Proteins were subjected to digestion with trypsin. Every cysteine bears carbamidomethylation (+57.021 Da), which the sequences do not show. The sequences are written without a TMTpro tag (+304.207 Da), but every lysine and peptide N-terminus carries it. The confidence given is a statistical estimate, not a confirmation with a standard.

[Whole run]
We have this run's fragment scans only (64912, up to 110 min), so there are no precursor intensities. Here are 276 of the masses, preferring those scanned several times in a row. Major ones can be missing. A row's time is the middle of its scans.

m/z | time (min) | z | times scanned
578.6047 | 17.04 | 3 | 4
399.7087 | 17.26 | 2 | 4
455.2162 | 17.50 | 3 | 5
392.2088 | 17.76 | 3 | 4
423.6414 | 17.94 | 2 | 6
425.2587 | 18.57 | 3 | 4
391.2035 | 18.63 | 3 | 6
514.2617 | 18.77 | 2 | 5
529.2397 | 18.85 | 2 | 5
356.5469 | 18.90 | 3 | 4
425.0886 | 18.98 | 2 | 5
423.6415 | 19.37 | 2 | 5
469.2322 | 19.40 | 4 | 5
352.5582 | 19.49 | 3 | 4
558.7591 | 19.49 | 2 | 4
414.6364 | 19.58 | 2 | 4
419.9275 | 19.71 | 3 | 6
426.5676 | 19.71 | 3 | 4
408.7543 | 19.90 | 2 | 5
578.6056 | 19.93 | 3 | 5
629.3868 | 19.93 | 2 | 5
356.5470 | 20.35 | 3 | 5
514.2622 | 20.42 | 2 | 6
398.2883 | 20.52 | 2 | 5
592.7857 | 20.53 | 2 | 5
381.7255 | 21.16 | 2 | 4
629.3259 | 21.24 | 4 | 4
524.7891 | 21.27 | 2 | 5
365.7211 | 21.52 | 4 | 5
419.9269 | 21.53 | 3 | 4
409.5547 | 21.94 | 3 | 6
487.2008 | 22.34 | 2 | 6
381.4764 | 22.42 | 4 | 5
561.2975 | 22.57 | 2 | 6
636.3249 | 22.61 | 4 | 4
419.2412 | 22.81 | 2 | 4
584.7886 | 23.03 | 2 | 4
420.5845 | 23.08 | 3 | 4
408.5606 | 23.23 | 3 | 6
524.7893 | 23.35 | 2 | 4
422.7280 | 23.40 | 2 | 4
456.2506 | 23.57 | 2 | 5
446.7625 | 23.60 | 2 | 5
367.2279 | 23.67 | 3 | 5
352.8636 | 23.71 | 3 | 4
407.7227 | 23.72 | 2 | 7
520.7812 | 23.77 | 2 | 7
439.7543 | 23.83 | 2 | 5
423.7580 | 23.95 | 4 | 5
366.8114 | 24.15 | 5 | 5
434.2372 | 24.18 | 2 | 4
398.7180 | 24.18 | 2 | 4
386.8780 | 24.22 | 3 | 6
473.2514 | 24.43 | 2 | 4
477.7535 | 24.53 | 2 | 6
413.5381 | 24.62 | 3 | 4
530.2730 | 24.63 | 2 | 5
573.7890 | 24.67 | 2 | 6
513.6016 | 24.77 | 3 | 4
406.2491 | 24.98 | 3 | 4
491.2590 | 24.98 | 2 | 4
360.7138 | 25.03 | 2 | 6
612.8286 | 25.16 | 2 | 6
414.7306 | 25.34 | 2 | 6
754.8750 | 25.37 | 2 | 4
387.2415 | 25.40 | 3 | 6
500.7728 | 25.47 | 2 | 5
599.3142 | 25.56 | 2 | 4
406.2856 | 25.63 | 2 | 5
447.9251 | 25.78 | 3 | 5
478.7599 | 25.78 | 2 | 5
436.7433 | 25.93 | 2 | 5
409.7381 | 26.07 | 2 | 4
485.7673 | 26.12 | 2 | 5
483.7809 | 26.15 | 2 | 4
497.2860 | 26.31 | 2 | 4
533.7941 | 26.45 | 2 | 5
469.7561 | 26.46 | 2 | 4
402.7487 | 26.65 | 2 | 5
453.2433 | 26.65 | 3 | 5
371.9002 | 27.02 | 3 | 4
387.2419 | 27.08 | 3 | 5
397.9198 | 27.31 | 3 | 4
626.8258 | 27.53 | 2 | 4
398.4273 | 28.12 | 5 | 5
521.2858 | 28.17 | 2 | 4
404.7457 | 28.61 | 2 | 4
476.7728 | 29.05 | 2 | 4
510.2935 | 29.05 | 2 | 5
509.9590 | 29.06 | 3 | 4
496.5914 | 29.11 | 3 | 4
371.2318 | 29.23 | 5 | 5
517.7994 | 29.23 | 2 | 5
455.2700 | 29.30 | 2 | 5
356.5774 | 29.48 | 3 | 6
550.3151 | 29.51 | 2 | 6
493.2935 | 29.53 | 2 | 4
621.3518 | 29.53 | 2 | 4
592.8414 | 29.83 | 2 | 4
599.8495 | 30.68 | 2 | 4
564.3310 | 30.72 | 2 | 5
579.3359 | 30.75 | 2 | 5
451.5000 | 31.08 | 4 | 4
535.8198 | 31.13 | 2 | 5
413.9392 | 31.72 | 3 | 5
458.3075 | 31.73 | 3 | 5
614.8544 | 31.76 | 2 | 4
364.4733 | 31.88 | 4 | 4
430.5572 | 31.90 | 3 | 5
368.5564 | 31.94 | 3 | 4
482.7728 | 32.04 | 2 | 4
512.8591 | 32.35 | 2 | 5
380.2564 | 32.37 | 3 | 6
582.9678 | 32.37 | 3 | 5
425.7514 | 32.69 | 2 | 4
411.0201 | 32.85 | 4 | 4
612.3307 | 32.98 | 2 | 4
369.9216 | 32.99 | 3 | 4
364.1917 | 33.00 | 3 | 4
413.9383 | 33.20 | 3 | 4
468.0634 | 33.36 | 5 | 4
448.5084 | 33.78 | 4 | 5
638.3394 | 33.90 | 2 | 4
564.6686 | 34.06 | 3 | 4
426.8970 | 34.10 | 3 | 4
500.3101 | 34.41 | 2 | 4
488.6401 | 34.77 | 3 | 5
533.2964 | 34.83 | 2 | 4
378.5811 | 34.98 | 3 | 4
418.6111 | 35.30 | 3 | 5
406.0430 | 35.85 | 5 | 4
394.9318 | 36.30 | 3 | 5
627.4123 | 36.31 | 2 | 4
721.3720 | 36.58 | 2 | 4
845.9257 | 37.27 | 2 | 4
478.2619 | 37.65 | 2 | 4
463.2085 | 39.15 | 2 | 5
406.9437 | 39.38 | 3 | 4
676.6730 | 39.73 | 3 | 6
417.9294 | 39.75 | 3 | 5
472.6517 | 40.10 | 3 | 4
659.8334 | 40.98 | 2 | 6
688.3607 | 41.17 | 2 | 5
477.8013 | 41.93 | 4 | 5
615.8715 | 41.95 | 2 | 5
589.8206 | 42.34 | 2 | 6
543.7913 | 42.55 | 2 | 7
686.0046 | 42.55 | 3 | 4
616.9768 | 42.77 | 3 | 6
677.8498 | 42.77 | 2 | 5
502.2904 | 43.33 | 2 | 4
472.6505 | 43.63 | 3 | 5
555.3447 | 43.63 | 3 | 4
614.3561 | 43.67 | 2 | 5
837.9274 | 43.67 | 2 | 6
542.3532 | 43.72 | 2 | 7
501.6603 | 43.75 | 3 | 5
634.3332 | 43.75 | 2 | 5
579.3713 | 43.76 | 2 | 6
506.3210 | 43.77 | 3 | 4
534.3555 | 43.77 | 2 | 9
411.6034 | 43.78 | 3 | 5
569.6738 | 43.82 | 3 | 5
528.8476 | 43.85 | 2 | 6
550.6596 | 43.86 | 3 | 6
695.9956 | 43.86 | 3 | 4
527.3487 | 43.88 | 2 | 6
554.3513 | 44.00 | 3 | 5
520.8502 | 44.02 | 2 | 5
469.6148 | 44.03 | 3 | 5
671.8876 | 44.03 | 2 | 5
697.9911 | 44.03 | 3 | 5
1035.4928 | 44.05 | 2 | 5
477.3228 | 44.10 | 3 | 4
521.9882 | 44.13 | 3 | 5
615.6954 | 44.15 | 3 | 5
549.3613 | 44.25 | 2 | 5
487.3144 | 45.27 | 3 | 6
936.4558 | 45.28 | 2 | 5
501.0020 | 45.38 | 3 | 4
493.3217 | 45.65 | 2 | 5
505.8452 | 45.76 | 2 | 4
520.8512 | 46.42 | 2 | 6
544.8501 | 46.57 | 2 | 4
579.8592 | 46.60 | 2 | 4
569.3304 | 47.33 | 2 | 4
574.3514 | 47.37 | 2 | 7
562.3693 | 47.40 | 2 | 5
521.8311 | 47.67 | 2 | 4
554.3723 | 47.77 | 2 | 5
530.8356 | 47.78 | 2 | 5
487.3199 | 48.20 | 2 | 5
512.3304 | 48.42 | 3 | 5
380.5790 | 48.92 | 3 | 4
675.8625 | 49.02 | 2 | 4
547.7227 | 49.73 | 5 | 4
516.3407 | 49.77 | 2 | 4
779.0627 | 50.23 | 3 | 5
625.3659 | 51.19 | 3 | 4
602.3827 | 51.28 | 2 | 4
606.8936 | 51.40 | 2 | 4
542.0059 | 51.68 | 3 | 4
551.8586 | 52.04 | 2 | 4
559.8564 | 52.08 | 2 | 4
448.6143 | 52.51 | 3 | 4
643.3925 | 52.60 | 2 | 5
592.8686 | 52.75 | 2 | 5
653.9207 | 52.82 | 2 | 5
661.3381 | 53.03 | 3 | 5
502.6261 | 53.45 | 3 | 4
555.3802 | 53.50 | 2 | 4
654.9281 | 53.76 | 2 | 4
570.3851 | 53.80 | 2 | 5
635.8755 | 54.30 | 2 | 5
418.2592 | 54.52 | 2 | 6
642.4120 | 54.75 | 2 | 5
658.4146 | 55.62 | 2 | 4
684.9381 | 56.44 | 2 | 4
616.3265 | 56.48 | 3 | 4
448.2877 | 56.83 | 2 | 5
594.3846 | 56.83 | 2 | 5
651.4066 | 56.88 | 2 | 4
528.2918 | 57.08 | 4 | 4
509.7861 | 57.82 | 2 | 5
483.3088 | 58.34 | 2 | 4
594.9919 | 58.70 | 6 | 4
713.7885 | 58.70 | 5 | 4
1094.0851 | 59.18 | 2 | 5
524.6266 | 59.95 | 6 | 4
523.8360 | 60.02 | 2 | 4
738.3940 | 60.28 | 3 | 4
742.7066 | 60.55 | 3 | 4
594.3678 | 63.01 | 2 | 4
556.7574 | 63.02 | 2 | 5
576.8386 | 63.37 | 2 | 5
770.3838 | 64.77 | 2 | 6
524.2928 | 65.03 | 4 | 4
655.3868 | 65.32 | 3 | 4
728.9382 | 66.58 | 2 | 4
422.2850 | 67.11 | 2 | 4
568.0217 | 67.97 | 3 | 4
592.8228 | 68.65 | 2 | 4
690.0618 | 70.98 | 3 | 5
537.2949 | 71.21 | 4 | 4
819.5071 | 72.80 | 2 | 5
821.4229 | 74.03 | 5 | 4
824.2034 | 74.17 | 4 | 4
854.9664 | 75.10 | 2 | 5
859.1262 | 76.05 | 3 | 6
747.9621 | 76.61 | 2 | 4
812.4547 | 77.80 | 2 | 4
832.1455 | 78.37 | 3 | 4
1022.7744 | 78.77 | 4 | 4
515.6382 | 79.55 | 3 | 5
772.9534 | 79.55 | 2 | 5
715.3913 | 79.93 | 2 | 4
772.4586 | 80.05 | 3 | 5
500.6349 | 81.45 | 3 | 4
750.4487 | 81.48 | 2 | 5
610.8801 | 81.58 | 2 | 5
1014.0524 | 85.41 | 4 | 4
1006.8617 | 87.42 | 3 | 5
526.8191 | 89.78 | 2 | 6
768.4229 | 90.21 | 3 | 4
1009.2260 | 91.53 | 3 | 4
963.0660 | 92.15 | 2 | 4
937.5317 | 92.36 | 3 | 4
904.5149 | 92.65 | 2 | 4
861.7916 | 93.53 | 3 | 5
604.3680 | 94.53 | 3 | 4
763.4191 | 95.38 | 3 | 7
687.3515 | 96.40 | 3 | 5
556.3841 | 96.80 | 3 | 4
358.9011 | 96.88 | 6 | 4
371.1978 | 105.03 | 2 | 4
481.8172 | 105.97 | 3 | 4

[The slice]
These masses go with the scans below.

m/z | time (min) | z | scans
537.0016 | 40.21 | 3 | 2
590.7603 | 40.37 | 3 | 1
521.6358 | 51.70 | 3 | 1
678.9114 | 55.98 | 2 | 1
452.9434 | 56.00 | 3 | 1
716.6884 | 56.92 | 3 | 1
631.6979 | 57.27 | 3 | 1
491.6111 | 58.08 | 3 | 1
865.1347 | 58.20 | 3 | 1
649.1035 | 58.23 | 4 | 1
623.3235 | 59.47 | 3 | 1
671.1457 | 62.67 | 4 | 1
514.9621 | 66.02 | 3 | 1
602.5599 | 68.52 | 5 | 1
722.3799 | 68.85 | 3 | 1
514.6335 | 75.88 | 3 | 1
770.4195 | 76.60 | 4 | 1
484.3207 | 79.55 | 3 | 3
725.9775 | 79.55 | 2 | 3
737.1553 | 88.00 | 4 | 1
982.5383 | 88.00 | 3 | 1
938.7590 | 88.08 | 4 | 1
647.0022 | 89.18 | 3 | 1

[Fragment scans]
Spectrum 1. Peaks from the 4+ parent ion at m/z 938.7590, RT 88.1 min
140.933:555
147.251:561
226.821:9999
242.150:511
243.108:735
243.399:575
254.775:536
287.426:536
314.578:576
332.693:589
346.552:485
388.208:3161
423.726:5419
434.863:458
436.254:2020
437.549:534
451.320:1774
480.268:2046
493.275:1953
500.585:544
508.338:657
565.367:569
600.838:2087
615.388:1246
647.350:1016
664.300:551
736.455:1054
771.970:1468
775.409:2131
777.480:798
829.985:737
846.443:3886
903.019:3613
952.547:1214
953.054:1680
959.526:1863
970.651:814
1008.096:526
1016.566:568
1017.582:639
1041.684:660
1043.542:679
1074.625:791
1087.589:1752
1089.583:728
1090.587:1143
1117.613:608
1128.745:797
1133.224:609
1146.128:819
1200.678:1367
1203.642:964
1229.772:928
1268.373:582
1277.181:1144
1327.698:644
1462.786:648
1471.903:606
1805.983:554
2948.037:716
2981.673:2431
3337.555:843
First choice: MGPGQALQLFDGSNQVFDAEITSASKK
ID confidence: 99%
Other contenders: n/a
Explained peaks: y1 at 451.320, y3 at 970.651, y4 at 1041.684, y6 at 1229.772, y6^2+ at 615.388, y8 at 1471.903, y8^2+ at 736.455, y9^2+ at 771.970, y11^2+ at 903.019, y12^2+ at 952.547, y13^2+ at 1016.566, b1 at 436.254, b2 at 493.275, b4 at 647.350, b5 at 775.409, b6 at 846.443, b7 at 959.526, b8 at 1087.589, b9 at 1200.678, b11 at 1462.786, y12^2+ M+1 at 953.054

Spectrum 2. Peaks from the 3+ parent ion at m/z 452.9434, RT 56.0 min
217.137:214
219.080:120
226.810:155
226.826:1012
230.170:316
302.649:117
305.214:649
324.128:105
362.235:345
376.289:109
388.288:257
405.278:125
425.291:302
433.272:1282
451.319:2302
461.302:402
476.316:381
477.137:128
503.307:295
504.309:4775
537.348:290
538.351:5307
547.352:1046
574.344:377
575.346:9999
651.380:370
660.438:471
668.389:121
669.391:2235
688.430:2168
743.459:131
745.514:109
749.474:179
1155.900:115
First choice: GAAAIMSK
ID confidence: 99%
Other contenders: n/a
Explained peaks: y1 at 451.319, y2 at 538.351, y3 at 669.391, b1 at 362.235, b2 at 433.272, b3 at 504.309, b4 at 575.346, b5 at 688.430, y3-18 at 651.380, a2 at 405.278, a3 at 476.316, a4 at 547.352, a5 at 660.438, int(MS) at 219.080, intact tag at 305.214

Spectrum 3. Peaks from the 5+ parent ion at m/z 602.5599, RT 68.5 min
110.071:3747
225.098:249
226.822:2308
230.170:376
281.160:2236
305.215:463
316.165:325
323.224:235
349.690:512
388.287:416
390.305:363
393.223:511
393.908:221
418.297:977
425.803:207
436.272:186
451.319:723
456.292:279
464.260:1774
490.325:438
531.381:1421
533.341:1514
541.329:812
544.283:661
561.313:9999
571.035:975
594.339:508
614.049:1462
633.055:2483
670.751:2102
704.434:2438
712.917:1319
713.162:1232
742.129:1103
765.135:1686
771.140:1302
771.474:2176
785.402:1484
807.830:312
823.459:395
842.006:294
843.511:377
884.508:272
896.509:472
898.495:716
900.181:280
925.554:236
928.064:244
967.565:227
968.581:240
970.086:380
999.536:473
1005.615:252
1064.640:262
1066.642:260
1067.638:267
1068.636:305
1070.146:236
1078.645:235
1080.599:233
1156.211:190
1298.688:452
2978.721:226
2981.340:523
First choice: LKEGEKIEGLTLSHPAFAR
ID confidence: 99%
Other contenders: n/a
Explained peaks: y3 at 393.223, y4 at 464.260, y5 at 561.313, y5^2+ at 281.160, y6^2+ at 349.690, y7 at 785.402, y8 at 898.495, y9 at 999.536, y12 at 1298.688, b1 at 418.297, b2^2+ at 425.803, b3^2+ at 490.325, b6^3+ at 533.341, b7^3+ at 571.035, b8^3+ at 614.049, b9^3+ at 633.055, b10^2+ at 1005.615, b10^3+ at 670.751, b11^3+ at 704.434, b12^3+ at 742.129, b13^2+ at 1156.211, b13^3+ at 771.140, y5-17 at 544.283, a1 at 390.305, int(SH) at 225.098, int(PAF) at 316.165, imm. H at 110.071, intact tag at 305.215, b13^3+ M+1 at 771.474

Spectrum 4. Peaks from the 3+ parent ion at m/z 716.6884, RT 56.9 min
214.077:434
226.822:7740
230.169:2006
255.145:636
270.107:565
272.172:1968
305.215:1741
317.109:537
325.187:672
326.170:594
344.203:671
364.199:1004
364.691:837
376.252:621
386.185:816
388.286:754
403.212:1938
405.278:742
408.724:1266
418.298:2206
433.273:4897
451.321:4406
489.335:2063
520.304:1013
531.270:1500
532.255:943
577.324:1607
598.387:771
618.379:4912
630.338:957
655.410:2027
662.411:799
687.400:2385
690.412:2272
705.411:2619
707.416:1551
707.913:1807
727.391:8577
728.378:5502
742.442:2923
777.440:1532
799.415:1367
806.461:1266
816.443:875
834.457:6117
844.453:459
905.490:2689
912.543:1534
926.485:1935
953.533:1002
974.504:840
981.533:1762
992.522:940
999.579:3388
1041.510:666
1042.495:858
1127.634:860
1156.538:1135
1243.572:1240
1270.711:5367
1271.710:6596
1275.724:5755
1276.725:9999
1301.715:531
First choice: LAESEASN[Deamidated]DQAPVQMPR
ID confidence: 85%
Other contenders: anything else (15%)
Explained peaks: y2 at 272.172, y3 at 403.212, y4 at 531.270, y5 at 630.338, y6 at 727.391, y6^2+ at 364.199, y8 at 926.485, y9 at 1041.510, y10 at 1156.538, y11 at 1243.572, b1 at 418.298, b2 at 489.335, b3 at 618.379, b4 at 705.411, b5 at 834.457, b6 at 905.490, b7 at 992.522, y2-17 at 255.145, y3-17 at 386.185, b4-18 at 687.400, b5-18 at 816.443, b7-18 at 974.504, a5 at 806.461, int(PVQ) at 325.187, intact tag at 305.215

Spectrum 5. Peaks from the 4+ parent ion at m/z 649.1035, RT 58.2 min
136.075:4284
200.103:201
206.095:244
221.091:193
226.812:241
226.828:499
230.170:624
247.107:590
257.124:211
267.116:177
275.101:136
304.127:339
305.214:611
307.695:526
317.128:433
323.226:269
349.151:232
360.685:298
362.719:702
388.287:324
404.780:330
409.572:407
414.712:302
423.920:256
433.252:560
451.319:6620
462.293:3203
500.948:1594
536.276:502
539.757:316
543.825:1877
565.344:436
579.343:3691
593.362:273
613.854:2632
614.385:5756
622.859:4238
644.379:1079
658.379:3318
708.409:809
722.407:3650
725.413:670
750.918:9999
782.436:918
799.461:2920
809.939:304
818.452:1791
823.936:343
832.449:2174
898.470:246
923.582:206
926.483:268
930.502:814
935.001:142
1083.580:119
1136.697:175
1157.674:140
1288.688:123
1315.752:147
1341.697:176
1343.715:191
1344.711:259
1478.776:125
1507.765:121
First choice: AKDYASAQGYMGQYK
ID confidence: 99%
Other contenders: n/a
Explained peaks: y1 at 451.319, y2 at 614.385, y2^2+ at 307.695, y4 at 799.461, y5 at 930.502, y11 at 1507.765, b2^2+ at 404.780, b3 at 923.582, b3^2+ at 462.293, b4^2+ at 543.825, b5 at 1157.674, b5^2+ at 579.343, b6^2+ at 622.859, b7 at 1315.752, b7^2+ at 658.379, b8^2+ at 722.407, b9^2+ at 750.918, b10^2+ at 832.449, b12^2+ at 926.483, y3-17 at 725.413, y4-17 at 782.436, b6-18^2+ at 613.854, b10-17^2+ at 823.936, int(AQ) at 200.103, int(GY) at 221.091, int(AQG) at 257.124, int(MGQ) at 317.128, int(QGY) at 349.151, imm. Y at 136.075, intact tag at 305.214

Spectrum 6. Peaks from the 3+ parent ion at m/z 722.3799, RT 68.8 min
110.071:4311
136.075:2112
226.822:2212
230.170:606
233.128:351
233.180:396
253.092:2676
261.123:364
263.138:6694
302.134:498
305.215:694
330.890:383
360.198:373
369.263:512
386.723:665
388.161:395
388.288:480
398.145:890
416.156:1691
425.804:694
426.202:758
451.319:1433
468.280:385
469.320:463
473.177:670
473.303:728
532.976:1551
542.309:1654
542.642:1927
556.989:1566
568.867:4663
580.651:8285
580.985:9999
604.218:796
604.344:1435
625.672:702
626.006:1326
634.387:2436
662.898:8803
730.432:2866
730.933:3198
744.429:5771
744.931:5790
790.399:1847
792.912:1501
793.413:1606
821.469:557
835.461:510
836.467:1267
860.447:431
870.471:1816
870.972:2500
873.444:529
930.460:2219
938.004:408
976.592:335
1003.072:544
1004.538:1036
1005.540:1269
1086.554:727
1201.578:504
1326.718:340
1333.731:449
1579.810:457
First choice: KISAQMGYHDYPF
ID confidence: 99%
Other contenders: n/a
Explained peaks: y2 at 263.138, y3 at 426.202, b1^2+ at 369.263, b2^2+ at 425.804, b3^2+ at 469.320, b5^2+ at 568.867, b6^2+ at 634.387, b7^2+ at 662.898, b8^2+ at 744.429, b10^2+ at 870.471, int(YHD) at 416.156, int(GYHD) at 473.177, imm. H at 110.071, imm. Y at 136.075, intact tag at 305.215, b8^2+ M+1 at 744.931, b10^2+ M+1 at 870.972

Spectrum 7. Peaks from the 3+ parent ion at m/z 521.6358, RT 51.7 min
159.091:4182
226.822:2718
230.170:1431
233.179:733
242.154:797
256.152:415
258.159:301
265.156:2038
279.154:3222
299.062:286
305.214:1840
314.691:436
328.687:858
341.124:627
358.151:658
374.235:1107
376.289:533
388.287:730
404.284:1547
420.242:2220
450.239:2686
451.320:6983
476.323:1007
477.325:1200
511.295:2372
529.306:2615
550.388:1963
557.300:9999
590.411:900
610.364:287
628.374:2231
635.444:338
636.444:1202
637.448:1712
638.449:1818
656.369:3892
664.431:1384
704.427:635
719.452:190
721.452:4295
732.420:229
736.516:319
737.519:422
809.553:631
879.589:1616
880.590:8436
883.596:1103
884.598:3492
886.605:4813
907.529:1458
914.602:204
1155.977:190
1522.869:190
First choice: S[Formyl]HVWGNVK
ID confidence: 85%
Other contenders: anything else (15%)
Explained peaks: y1 at 451.320, y2 at 550.388, y3 at 664.431, y4 at 721.452, y5 at 907.529, b1 at 420.242, b2 at 557.300, b2^2+ at 279.154, b3 at 656.369, b3^2+ at 328.687, b5^2+ at 450.239, y4-17 at 704.427, a2 at 529.306, a3 at 628.374, int(WGN) at 358.151, imm. W at 159.091, intact tag at 305.214

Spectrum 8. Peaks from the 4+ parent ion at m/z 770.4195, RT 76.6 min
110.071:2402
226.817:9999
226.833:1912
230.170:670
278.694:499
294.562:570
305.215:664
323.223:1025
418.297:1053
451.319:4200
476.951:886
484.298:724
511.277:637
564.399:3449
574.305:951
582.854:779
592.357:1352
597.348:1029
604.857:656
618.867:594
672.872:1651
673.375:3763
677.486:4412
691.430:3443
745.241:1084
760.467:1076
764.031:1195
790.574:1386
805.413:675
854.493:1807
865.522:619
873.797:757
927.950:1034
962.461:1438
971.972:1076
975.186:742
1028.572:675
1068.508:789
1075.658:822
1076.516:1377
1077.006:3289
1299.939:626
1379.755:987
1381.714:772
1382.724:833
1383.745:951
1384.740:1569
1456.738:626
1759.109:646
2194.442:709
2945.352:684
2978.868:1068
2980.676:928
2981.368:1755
First choice: LSSVYLTGTMHDEDSPNHLILK
ID confidence: 90%
Other contenders: n/a
Explained peaks: y1 at 451.319, y2 at 564.399, y3 at 677.486, y4 at 790.574, b1 at 418.297, b3 at 592.357, b4 at 691.430, b5 at 854.493, b12^2+ at 805.413, b17^2+ at 1076.516, imm. H at 110.071, intact tag at 305.215

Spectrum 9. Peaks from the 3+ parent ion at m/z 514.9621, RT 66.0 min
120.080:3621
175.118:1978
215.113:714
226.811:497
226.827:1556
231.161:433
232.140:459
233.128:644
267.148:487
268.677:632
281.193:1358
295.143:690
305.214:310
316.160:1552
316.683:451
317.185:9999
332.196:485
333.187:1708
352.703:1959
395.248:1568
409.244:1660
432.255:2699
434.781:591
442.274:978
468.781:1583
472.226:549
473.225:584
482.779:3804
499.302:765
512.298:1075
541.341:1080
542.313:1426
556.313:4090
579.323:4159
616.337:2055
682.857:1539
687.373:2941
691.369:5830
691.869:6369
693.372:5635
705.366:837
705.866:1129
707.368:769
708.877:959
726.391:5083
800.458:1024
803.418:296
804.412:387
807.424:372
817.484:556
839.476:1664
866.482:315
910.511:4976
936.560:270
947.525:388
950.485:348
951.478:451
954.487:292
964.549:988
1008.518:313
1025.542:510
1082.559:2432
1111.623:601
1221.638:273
First choice: RGDAIFFVTGR
ID confidence: 99%
Other contenders: n/a
Explained peaks: y1 at 175.118, y2 at 232.140, y3 at 333.187, y4 at 432.255, y5 at 579.323, y6 at 726.391, y7 at 839.476, y8 at 910.511, y9 at 1025.542, y10 at 1082.559, b1^2+ at 231.161, b3^2+ at 317.185, b4^2+ at 352.703, b5 at 817.484, b5^2+ at 409.244, b6 at 964.549, b6^2+ at 482.779, b7 at 1111.623, b7^2+ at 556.313, y2-17 at 215.113, y3-17 at 316.160, y9-17 at 1008.518, b3-17 at 616.337, b4-17 at 687.373, b5-17 at 800.458, b6-17 at 947.525, a6 at 936.560, int(FF-28) at 267.148, int(FF) at 295.143, int(AIF) at 332.196, imm. F at 120.080, intact tag at 305.214

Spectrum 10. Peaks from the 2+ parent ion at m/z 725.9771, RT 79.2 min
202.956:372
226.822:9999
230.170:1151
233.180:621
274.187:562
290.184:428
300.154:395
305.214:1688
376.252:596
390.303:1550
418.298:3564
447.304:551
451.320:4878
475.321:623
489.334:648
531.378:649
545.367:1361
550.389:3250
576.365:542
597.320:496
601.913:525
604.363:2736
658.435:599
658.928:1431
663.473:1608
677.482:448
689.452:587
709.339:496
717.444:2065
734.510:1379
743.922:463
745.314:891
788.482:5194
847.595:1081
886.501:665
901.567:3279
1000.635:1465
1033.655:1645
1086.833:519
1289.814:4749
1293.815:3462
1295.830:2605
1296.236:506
First choice: LGELAIVK
ID confidence: 99%
Other contenders: n/a
Explained peaks: y1 at 451.320, y2 at 550.389, y3 at 663.473, y4 at 734.510, y5 at 847.595, y7 at 1033.655, b1 at 418.298, b2 at 475.321, b3 at 604.363, b4 at 717.444, b5 at 788.482, b6 at 901.567, b7 at 1000.635, a1 at 390.303, a3 at 576.365, a4 at 689.452, int(GEL) at 300.154, intact tag at 305.214

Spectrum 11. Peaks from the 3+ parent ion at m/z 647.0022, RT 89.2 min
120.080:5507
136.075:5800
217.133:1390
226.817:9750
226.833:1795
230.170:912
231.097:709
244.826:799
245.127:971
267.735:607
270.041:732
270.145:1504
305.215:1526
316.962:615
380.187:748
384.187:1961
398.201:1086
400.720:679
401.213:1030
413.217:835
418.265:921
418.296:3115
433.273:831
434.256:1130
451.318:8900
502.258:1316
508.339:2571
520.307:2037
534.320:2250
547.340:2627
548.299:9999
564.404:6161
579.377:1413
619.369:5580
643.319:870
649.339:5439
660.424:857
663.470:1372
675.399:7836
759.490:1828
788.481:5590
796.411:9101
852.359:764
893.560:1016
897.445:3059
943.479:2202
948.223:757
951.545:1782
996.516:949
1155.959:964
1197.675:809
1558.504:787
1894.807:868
First choice: QSEFFVTFFTPER
ID confidence: 99%
Other contenders: n/a
Explained peaks: y3 at 401.213, y4 at 502.258, y7 at 897.445, y8 at 996.516, b1 at 433.273, b2 at 520.307, b3 at 649.339, b4 at 796.411, b5 at 943.479, y3-17 at 384.187, imm. F at 120.080, intact tag at 305.215
Probable co-eluting peptide: LEQIYPFPATQVTEVLK [z=4] - y1 at 451.318, b2 at 547.340, y2 at 564.404, y3 at 663.470, b3 at 675.399, b4 at 788.481, y5 at 893.560, b5 at 951.545

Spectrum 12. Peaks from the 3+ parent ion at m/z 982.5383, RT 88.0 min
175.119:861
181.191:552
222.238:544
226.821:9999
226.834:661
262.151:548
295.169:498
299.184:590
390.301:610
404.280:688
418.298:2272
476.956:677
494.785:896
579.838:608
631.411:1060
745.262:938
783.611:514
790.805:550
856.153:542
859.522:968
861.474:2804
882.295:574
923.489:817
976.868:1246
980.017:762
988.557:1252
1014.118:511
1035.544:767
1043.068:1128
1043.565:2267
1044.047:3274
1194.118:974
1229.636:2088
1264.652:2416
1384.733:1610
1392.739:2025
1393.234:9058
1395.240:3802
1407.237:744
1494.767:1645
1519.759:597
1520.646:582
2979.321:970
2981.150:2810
First choice: IAAALDELGYIPNRAPDILSNATSR
ID confidence: 90%
Other contenders: n/a
Explained peaks: y1 at 175.119, y2 at 262.151, y8 at 861.474, y19^2+ at 1044.047, y24^2+ at 1264.652, b1 at 418.298, b4 at 631.411, b6 at 859.522, b7 at 988.557, b17^2+ at 1043.068, y14-17 at 1494.767, y19-17^2+ at 1035.544, a1 at 390.301, precursor-17^3+ at 976.868, b17^2+ M+1 at 1043.565

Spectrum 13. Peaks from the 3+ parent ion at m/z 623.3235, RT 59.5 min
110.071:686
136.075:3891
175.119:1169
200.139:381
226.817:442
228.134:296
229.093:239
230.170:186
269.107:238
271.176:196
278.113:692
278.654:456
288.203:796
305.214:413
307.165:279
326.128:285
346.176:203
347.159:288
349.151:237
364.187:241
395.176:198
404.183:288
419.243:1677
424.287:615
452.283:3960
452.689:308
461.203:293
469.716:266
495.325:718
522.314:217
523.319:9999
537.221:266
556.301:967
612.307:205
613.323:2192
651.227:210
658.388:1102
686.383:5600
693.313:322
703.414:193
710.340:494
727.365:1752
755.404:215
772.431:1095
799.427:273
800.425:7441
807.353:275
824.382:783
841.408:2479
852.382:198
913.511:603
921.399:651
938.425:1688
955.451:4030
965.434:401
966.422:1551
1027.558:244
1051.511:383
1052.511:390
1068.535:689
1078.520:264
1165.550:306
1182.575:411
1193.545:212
First choice: FAYNINNNGHMLR
ID confidence: 99%
Other contenders: n/a
Explained peaks: y1 at 175.119, y2 at 288.203, y3 at 419.243, y4 at 556.301, y4^2+ at 278.654, y5 at 613.323, y5^2+ at 307.165, y6 at 727.365, y6^2+ at 364.187, y7 at 841.408, y8 at 955.451, y9 at 1068.535, y10 at 1182.575, b1 at 452.283, b2 at 523.319, b3 at 686.383, b4 at 800.425, b5 at 913.511, b6 at 1027.558, y2-17 at 271.176, y6-17 at 710.340, y7-17 at 824.382, y8-17 at 938.425, y8-17^2+ at 469.716, y9-17 at 1051.511, y10-17 at 1165.550, a1 at 424.287, a2 at 495.325, a3 at 658.388, a4 at 772.431, int(NI-28) at 200.139, int(NI) at 228.134, int(NN) at 229.093, int(HM) at 269.107, int(YN) at 278.113, int(GHM) at 326.128, int(AYN) at 349.151, imm. H at 110.071, imm. Y at 136.075, intact tag at 305.214, y9-17 M+1 at 1052.511

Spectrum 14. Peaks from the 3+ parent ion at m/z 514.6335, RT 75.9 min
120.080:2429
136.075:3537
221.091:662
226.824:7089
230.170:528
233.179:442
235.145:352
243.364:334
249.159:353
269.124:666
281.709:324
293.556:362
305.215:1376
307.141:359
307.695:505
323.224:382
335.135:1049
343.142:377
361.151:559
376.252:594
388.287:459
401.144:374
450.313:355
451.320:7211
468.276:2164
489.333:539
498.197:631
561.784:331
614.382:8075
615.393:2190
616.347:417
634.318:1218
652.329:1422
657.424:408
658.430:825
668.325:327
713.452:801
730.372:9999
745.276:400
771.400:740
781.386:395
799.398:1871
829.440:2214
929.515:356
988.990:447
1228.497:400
First choice: YFDVVYK
ID confidence: 90%
Other contenders: n/a
Explained peaks: y1 at 451.320, y2 at 614.382, y2^2+ at 307.695, y3 at 713.452, b1 at 468.276, b3 at 730.372, b4 at 829.440, imm. F at 120.080, imm. Y at 136.075, intact tag at 305.215

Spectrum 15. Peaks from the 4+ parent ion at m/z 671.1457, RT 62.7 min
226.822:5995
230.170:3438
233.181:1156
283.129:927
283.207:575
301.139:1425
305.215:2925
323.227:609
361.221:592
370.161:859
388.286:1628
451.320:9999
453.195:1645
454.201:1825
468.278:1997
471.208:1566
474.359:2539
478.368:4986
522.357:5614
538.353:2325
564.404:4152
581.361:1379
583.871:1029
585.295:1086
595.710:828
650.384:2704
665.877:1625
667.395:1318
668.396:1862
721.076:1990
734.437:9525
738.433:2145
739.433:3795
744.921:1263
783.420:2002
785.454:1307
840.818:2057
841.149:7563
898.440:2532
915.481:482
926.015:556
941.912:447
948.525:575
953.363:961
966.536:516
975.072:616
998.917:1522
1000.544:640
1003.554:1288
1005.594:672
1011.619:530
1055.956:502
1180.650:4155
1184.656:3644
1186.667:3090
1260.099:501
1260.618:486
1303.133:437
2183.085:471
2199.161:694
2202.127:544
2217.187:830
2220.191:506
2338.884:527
First choice: unidentified

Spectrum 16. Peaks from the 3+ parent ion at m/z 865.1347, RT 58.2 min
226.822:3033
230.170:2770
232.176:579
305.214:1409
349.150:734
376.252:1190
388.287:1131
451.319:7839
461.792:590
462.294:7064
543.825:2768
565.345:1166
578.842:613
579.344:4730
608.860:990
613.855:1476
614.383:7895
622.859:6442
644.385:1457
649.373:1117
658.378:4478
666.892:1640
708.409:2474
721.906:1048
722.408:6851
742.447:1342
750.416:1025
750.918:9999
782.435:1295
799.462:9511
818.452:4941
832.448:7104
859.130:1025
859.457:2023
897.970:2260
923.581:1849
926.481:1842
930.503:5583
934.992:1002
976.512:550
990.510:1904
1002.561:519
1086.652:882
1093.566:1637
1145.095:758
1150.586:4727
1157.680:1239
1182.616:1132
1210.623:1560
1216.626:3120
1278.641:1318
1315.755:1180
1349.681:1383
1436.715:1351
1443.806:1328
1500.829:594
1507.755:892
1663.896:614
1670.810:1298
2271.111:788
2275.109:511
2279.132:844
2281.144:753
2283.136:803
The same neutral mass as scan 5, at another charge and at about the same time. The peaks in common include that scan's b9^2+, b10^2+, b12^2+, y1, y2, y4, y5 and y11.
First choice: AKDYASAQGYMGQYK
ID confidence: 99%
Other contenders: n/a
Explained peaks: y1 at 451.319, y2 at 614.383, y3 at 742.447, y4 at 799.462, y5 at 930.503, y6 at 1093.566, y7 at 1150.586, y8 at 1278.641, y9 at 1349.681, y10 at 1436.715, y11 at 1507.755, y12 at 1670.810, b1 at 376.252, b3 at 923.581, b3^2+ at 462.294, b4 at 1086.652, b4^2+ at 543.825, b5 at 1157.680, b5^2+ at 579.344, b6^2+ at 622.859, b7 at 1315.755, b7^2+ at 658.378, b8 at 1443.806, b8^2+ at 722.408, b9 at 1500.829, b9^2+ at 750.918, b10 at 1663.896, b10^2+ at 832.448, b11^2+ at 897.970, b12^2+ at 926.481, b13^2+ at 990.510, y4-17 at 782.435, b6-18^2+ at 613.855, b7-18^2+ at 649.373, precursor-18^3+ at 859.130, precursor-17^3+ at 859.457, int(QGY) at 349.150, intact tag at 305.214

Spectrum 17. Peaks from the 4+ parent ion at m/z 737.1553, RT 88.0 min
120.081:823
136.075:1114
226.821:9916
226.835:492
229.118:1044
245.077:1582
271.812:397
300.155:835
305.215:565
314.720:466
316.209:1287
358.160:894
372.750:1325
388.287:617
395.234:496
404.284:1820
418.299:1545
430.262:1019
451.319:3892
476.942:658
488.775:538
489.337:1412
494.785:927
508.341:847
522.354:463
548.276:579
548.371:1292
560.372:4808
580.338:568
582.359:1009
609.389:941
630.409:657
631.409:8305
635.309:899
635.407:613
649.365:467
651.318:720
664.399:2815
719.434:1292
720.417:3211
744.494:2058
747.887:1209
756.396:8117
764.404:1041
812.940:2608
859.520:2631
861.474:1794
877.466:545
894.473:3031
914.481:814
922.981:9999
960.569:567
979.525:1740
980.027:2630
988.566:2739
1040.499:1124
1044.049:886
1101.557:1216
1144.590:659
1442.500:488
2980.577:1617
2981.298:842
Same neutral mass as scan 12, at another charge and at about the same time. Shared peaks include that scan's b1, b4, b6, b7, y8 and y19^2+.
First choice: IAAALDELGYIPNRAPDILSNATSR
ID confidence: 99%
Other contenders: n/a
Explained peaks: y5 at 548.276, y6 at 635.309, y8 at 861.474, y11 at 1144.590, y14^2+ at 756.396, y15^2+ at 812.940, y16^2+ at 894.473, y17^2+ at 922.981, y18^2+ at 979.525, y19^2+ at 1044.049, y20^2+ at 1101.557, b1 at 418.299, b2 at 489.337, b3 at 560.372, b4 at 631.409, b5 at 744.494, b6 at 859.520, b7 at 988.566, y14-17^2+ at 747.887, y17-17^2+ at 914.481, a7 at 960.569, int(LD) at 229.118, int(DE) at 245.077, int(ALD) at 300.155, int(LDE) at 358.160, int(PNRAPD) at 651.318, imm. Y at 136.075, intact tag at 305.215, y18^2+ M+1 at 980.027

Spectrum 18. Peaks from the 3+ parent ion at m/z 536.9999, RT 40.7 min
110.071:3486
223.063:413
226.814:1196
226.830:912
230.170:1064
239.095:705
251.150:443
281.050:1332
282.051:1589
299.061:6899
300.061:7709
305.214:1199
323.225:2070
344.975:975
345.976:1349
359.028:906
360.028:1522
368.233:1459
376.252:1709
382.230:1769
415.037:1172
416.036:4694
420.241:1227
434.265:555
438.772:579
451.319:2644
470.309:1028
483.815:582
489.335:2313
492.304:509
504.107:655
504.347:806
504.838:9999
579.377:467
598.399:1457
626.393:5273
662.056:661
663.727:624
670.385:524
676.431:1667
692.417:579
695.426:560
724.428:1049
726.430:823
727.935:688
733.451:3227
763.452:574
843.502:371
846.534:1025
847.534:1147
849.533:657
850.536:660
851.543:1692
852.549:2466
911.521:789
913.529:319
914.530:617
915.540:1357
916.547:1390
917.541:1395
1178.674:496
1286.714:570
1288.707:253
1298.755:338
First choice: ALHHLGPQK
ID confidence: 99%
Other contenders: n/a
Explained peaks: y1 at 451.319, y2 at 579.377, y3 at 676.431, y4 at 733.451, y5 at 846.534, y6^2+ at 492.304, b1 at 376.252, b2 at 489.335, b3 at 626.393, b4 at 763.452, b4^2+ at 382.230, b5^2+ at 438.772, b6-18 at 915.540, a3 at 598.399, imm. H at 110.071, intact tag at 305.214, b6-18 M+1 at 916.547

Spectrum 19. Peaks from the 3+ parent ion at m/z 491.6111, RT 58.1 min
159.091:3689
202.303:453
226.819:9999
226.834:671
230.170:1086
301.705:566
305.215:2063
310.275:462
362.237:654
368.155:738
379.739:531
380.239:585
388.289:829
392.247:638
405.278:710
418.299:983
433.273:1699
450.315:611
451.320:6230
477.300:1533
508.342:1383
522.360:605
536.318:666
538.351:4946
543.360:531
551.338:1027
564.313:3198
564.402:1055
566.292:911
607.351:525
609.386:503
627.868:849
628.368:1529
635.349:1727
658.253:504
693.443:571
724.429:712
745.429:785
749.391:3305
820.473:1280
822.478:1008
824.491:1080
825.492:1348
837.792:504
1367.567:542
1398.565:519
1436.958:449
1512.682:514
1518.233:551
First choice: GAMANWSK
ID confidence: 99%
Other contenders: n/a
Explained peaks: y1 at 451.320, y2 at 538.351, y3 at 724.429, b1 at 362.237, b2 at 433.273, b3 at 564.313, b4 at 635.349, b5 at 749.391, a2 at 405.278, a3 at 536.318, a4 at 607.351, imm. W at 159.091, intact tag at 305.215

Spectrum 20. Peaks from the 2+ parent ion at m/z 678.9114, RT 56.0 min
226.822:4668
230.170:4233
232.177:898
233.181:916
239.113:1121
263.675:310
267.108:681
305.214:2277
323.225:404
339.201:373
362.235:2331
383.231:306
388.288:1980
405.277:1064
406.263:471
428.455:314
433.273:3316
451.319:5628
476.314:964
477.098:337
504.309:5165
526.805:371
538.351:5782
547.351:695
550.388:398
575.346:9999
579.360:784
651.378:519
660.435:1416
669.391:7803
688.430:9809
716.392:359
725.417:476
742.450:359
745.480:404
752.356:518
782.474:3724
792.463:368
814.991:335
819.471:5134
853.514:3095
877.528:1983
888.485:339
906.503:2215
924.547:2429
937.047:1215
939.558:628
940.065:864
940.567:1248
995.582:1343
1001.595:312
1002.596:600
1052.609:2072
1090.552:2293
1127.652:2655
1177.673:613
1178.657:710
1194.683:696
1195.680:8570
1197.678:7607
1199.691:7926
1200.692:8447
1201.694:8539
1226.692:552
The same neutral mass as scan 2, in a different charge state and at about the same time. The peaks in common include that scan's b1, b2, b3, b4, b5, y1, y2 and y3.
First choice: GAAAIMSK
ID confidence: 99%
Other contenders: n/a
Explained peaks: y1 at 451.319, y2 at 538.351, y3 at 669.391, y4 at 782.474, y5 at 853.514, y6 at 924.547, y7 at 995.582, b1 at 362.235, b2 at 433.273, b3 at 504.309, b4 at 575.346, b5 at 688.430, b6 at 819.471, b7 at 906.503, y3-18 at 651.378, y4-17^2+ at 383.231, b7-18 at 888.485, a2 at 405.277, a3 at 476.314, a4 at 547.351, a5 at 660.435, intact tag at 305.214

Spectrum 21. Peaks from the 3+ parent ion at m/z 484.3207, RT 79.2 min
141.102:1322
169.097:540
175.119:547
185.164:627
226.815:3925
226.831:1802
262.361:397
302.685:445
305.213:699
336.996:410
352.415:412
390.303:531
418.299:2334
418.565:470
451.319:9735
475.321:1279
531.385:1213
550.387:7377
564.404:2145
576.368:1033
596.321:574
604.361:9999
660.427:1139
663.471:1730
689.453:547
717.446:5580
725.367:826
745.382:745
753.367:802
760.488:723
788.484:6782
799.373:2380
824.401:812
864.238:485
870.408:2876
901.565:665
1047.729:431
Same neutral mass as scan 10, in a different charge state and at about the same time. The peaks in common include that scan's b2, b3, b4, b5, b6, y1, y2 and y3.
First choice: LGELAIVK
ID confidence: 99%
Other contenders: n/a
Explained peaks: y1 at 451.319, y2 at 550.387, y3 at 663.471, b1 at 418.299, b2 at 475.321, b3 at 604.361, b4 at 717.446, b5 at 788.484, b6 at 901.565, a1 at 390.303, a3 at 576.368, a4 at 689.453, a5 at 760.488, intact tag at 305.213

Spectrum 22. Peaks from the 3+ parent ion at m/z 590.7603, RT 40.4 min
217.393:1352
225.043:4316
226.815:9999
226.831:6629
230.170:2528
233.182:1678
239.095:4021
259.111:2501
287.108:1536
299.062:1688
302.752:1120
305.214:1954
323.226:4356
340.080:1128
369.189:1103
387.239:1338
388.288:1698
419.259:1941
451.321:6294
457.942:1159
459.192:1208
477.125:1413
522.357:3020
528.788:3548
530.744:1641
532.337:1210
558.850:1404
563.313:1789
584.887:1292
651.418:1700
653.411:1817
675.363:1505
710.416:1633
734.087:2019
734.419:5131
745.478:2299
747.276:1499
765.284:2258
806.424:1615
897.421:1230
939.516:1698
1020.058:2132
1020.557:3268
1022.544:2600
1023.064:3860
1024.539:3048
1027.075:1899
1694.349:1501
First choice: no confident match

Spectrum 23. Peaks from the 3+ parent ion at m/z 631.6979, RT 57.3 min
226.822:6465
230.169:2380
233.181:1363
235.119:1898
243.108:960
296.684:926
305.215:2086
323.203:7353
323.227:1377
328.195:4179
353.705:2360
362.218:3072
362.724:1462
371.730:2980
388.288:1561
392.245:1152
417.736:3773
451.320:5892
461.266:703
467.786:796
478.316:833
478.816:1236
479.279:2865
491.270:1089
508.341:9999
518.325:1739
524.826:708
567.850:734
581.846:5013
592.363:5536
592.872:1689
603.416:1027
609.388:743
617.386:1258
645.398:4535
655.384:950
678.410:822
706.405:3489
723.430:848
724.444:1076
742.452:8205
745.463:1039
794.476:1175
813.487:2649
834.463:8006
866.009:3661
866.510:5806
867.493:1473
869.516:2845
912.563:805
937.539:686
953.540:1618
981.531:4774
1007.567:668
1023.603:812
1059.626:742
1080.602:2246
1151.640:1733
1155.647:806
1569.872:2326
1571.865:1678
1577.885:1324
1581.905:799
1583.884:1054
First choice: SSLNQFVAPHGK
ID confidence: 99%
Other contenders: n/a
Explained peaks: y1 at 451.320, y2 at 508.341, y3 at 645.398, y3^2+ at 323.203, y4 at 742.452, y4^2+ at 371.730, y5 at 813.487, y6 at 912.563, y7 at 1059.626, b1 at 392.245, b2 at 479.279, b3 at 592.363, b4 at 706.405, b5 at 834.463, b6 at 981.531, b7 at 1080.602, b8 at 1151.640, y4-18 at 724.444, b2-18 at 461.266, a4 at 678.410, a6 at 953.540, int(PH) at 235.119, int(NQ) at 243.108, intact tag at 305.215

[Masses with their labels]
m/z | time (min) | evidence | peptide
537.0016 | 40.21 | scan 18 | ALHHLGPQK
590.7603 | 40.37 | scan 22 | unknown
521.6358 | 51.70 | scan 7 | S[Formyl]HVWGNVK
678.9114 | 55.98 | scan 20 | GAAAIMSK
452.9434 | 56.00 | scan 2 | GAAAIMSK
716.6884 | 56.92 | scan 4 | LAESEASN[Deamidated]DQAPVQMPR
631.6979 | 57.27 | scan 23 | SSLNQFVAPHGK
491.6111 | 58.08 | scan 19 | GAMANWSK
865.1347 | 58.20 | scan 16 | AKDYASAQGYMGQYK
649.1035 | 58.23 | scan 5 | AKDYASAQGYMGQYK
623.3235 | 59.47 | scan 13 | FAYNINNNGHMLR
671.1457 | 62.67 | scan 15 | unknown
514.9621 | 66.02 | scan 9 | RGDAIFFVTGR
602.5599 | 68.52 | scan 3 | LKEGEKIEGLTLSHPAFAR
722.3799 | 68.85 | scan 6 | KISAQMGYHDYPF
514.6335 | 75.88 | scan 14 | YFDVVYK
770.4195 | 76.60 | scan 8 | LSSVYLTGTMHDEDSPNHLILK
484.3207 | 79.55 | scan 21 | LGELAIVK
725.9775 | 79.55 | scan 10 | LGELAIVK
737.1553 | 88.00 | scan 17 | IAAALDELGYIPNRAPDILSNATSR
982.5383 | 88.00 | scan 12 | IAAALDELGYIPNRAPDILSNATSR
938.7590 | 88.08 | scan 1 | MGPGQALQLFDGSNQVFDAEITSASKK
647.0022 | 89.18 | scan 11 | QSEFFVTFFTPER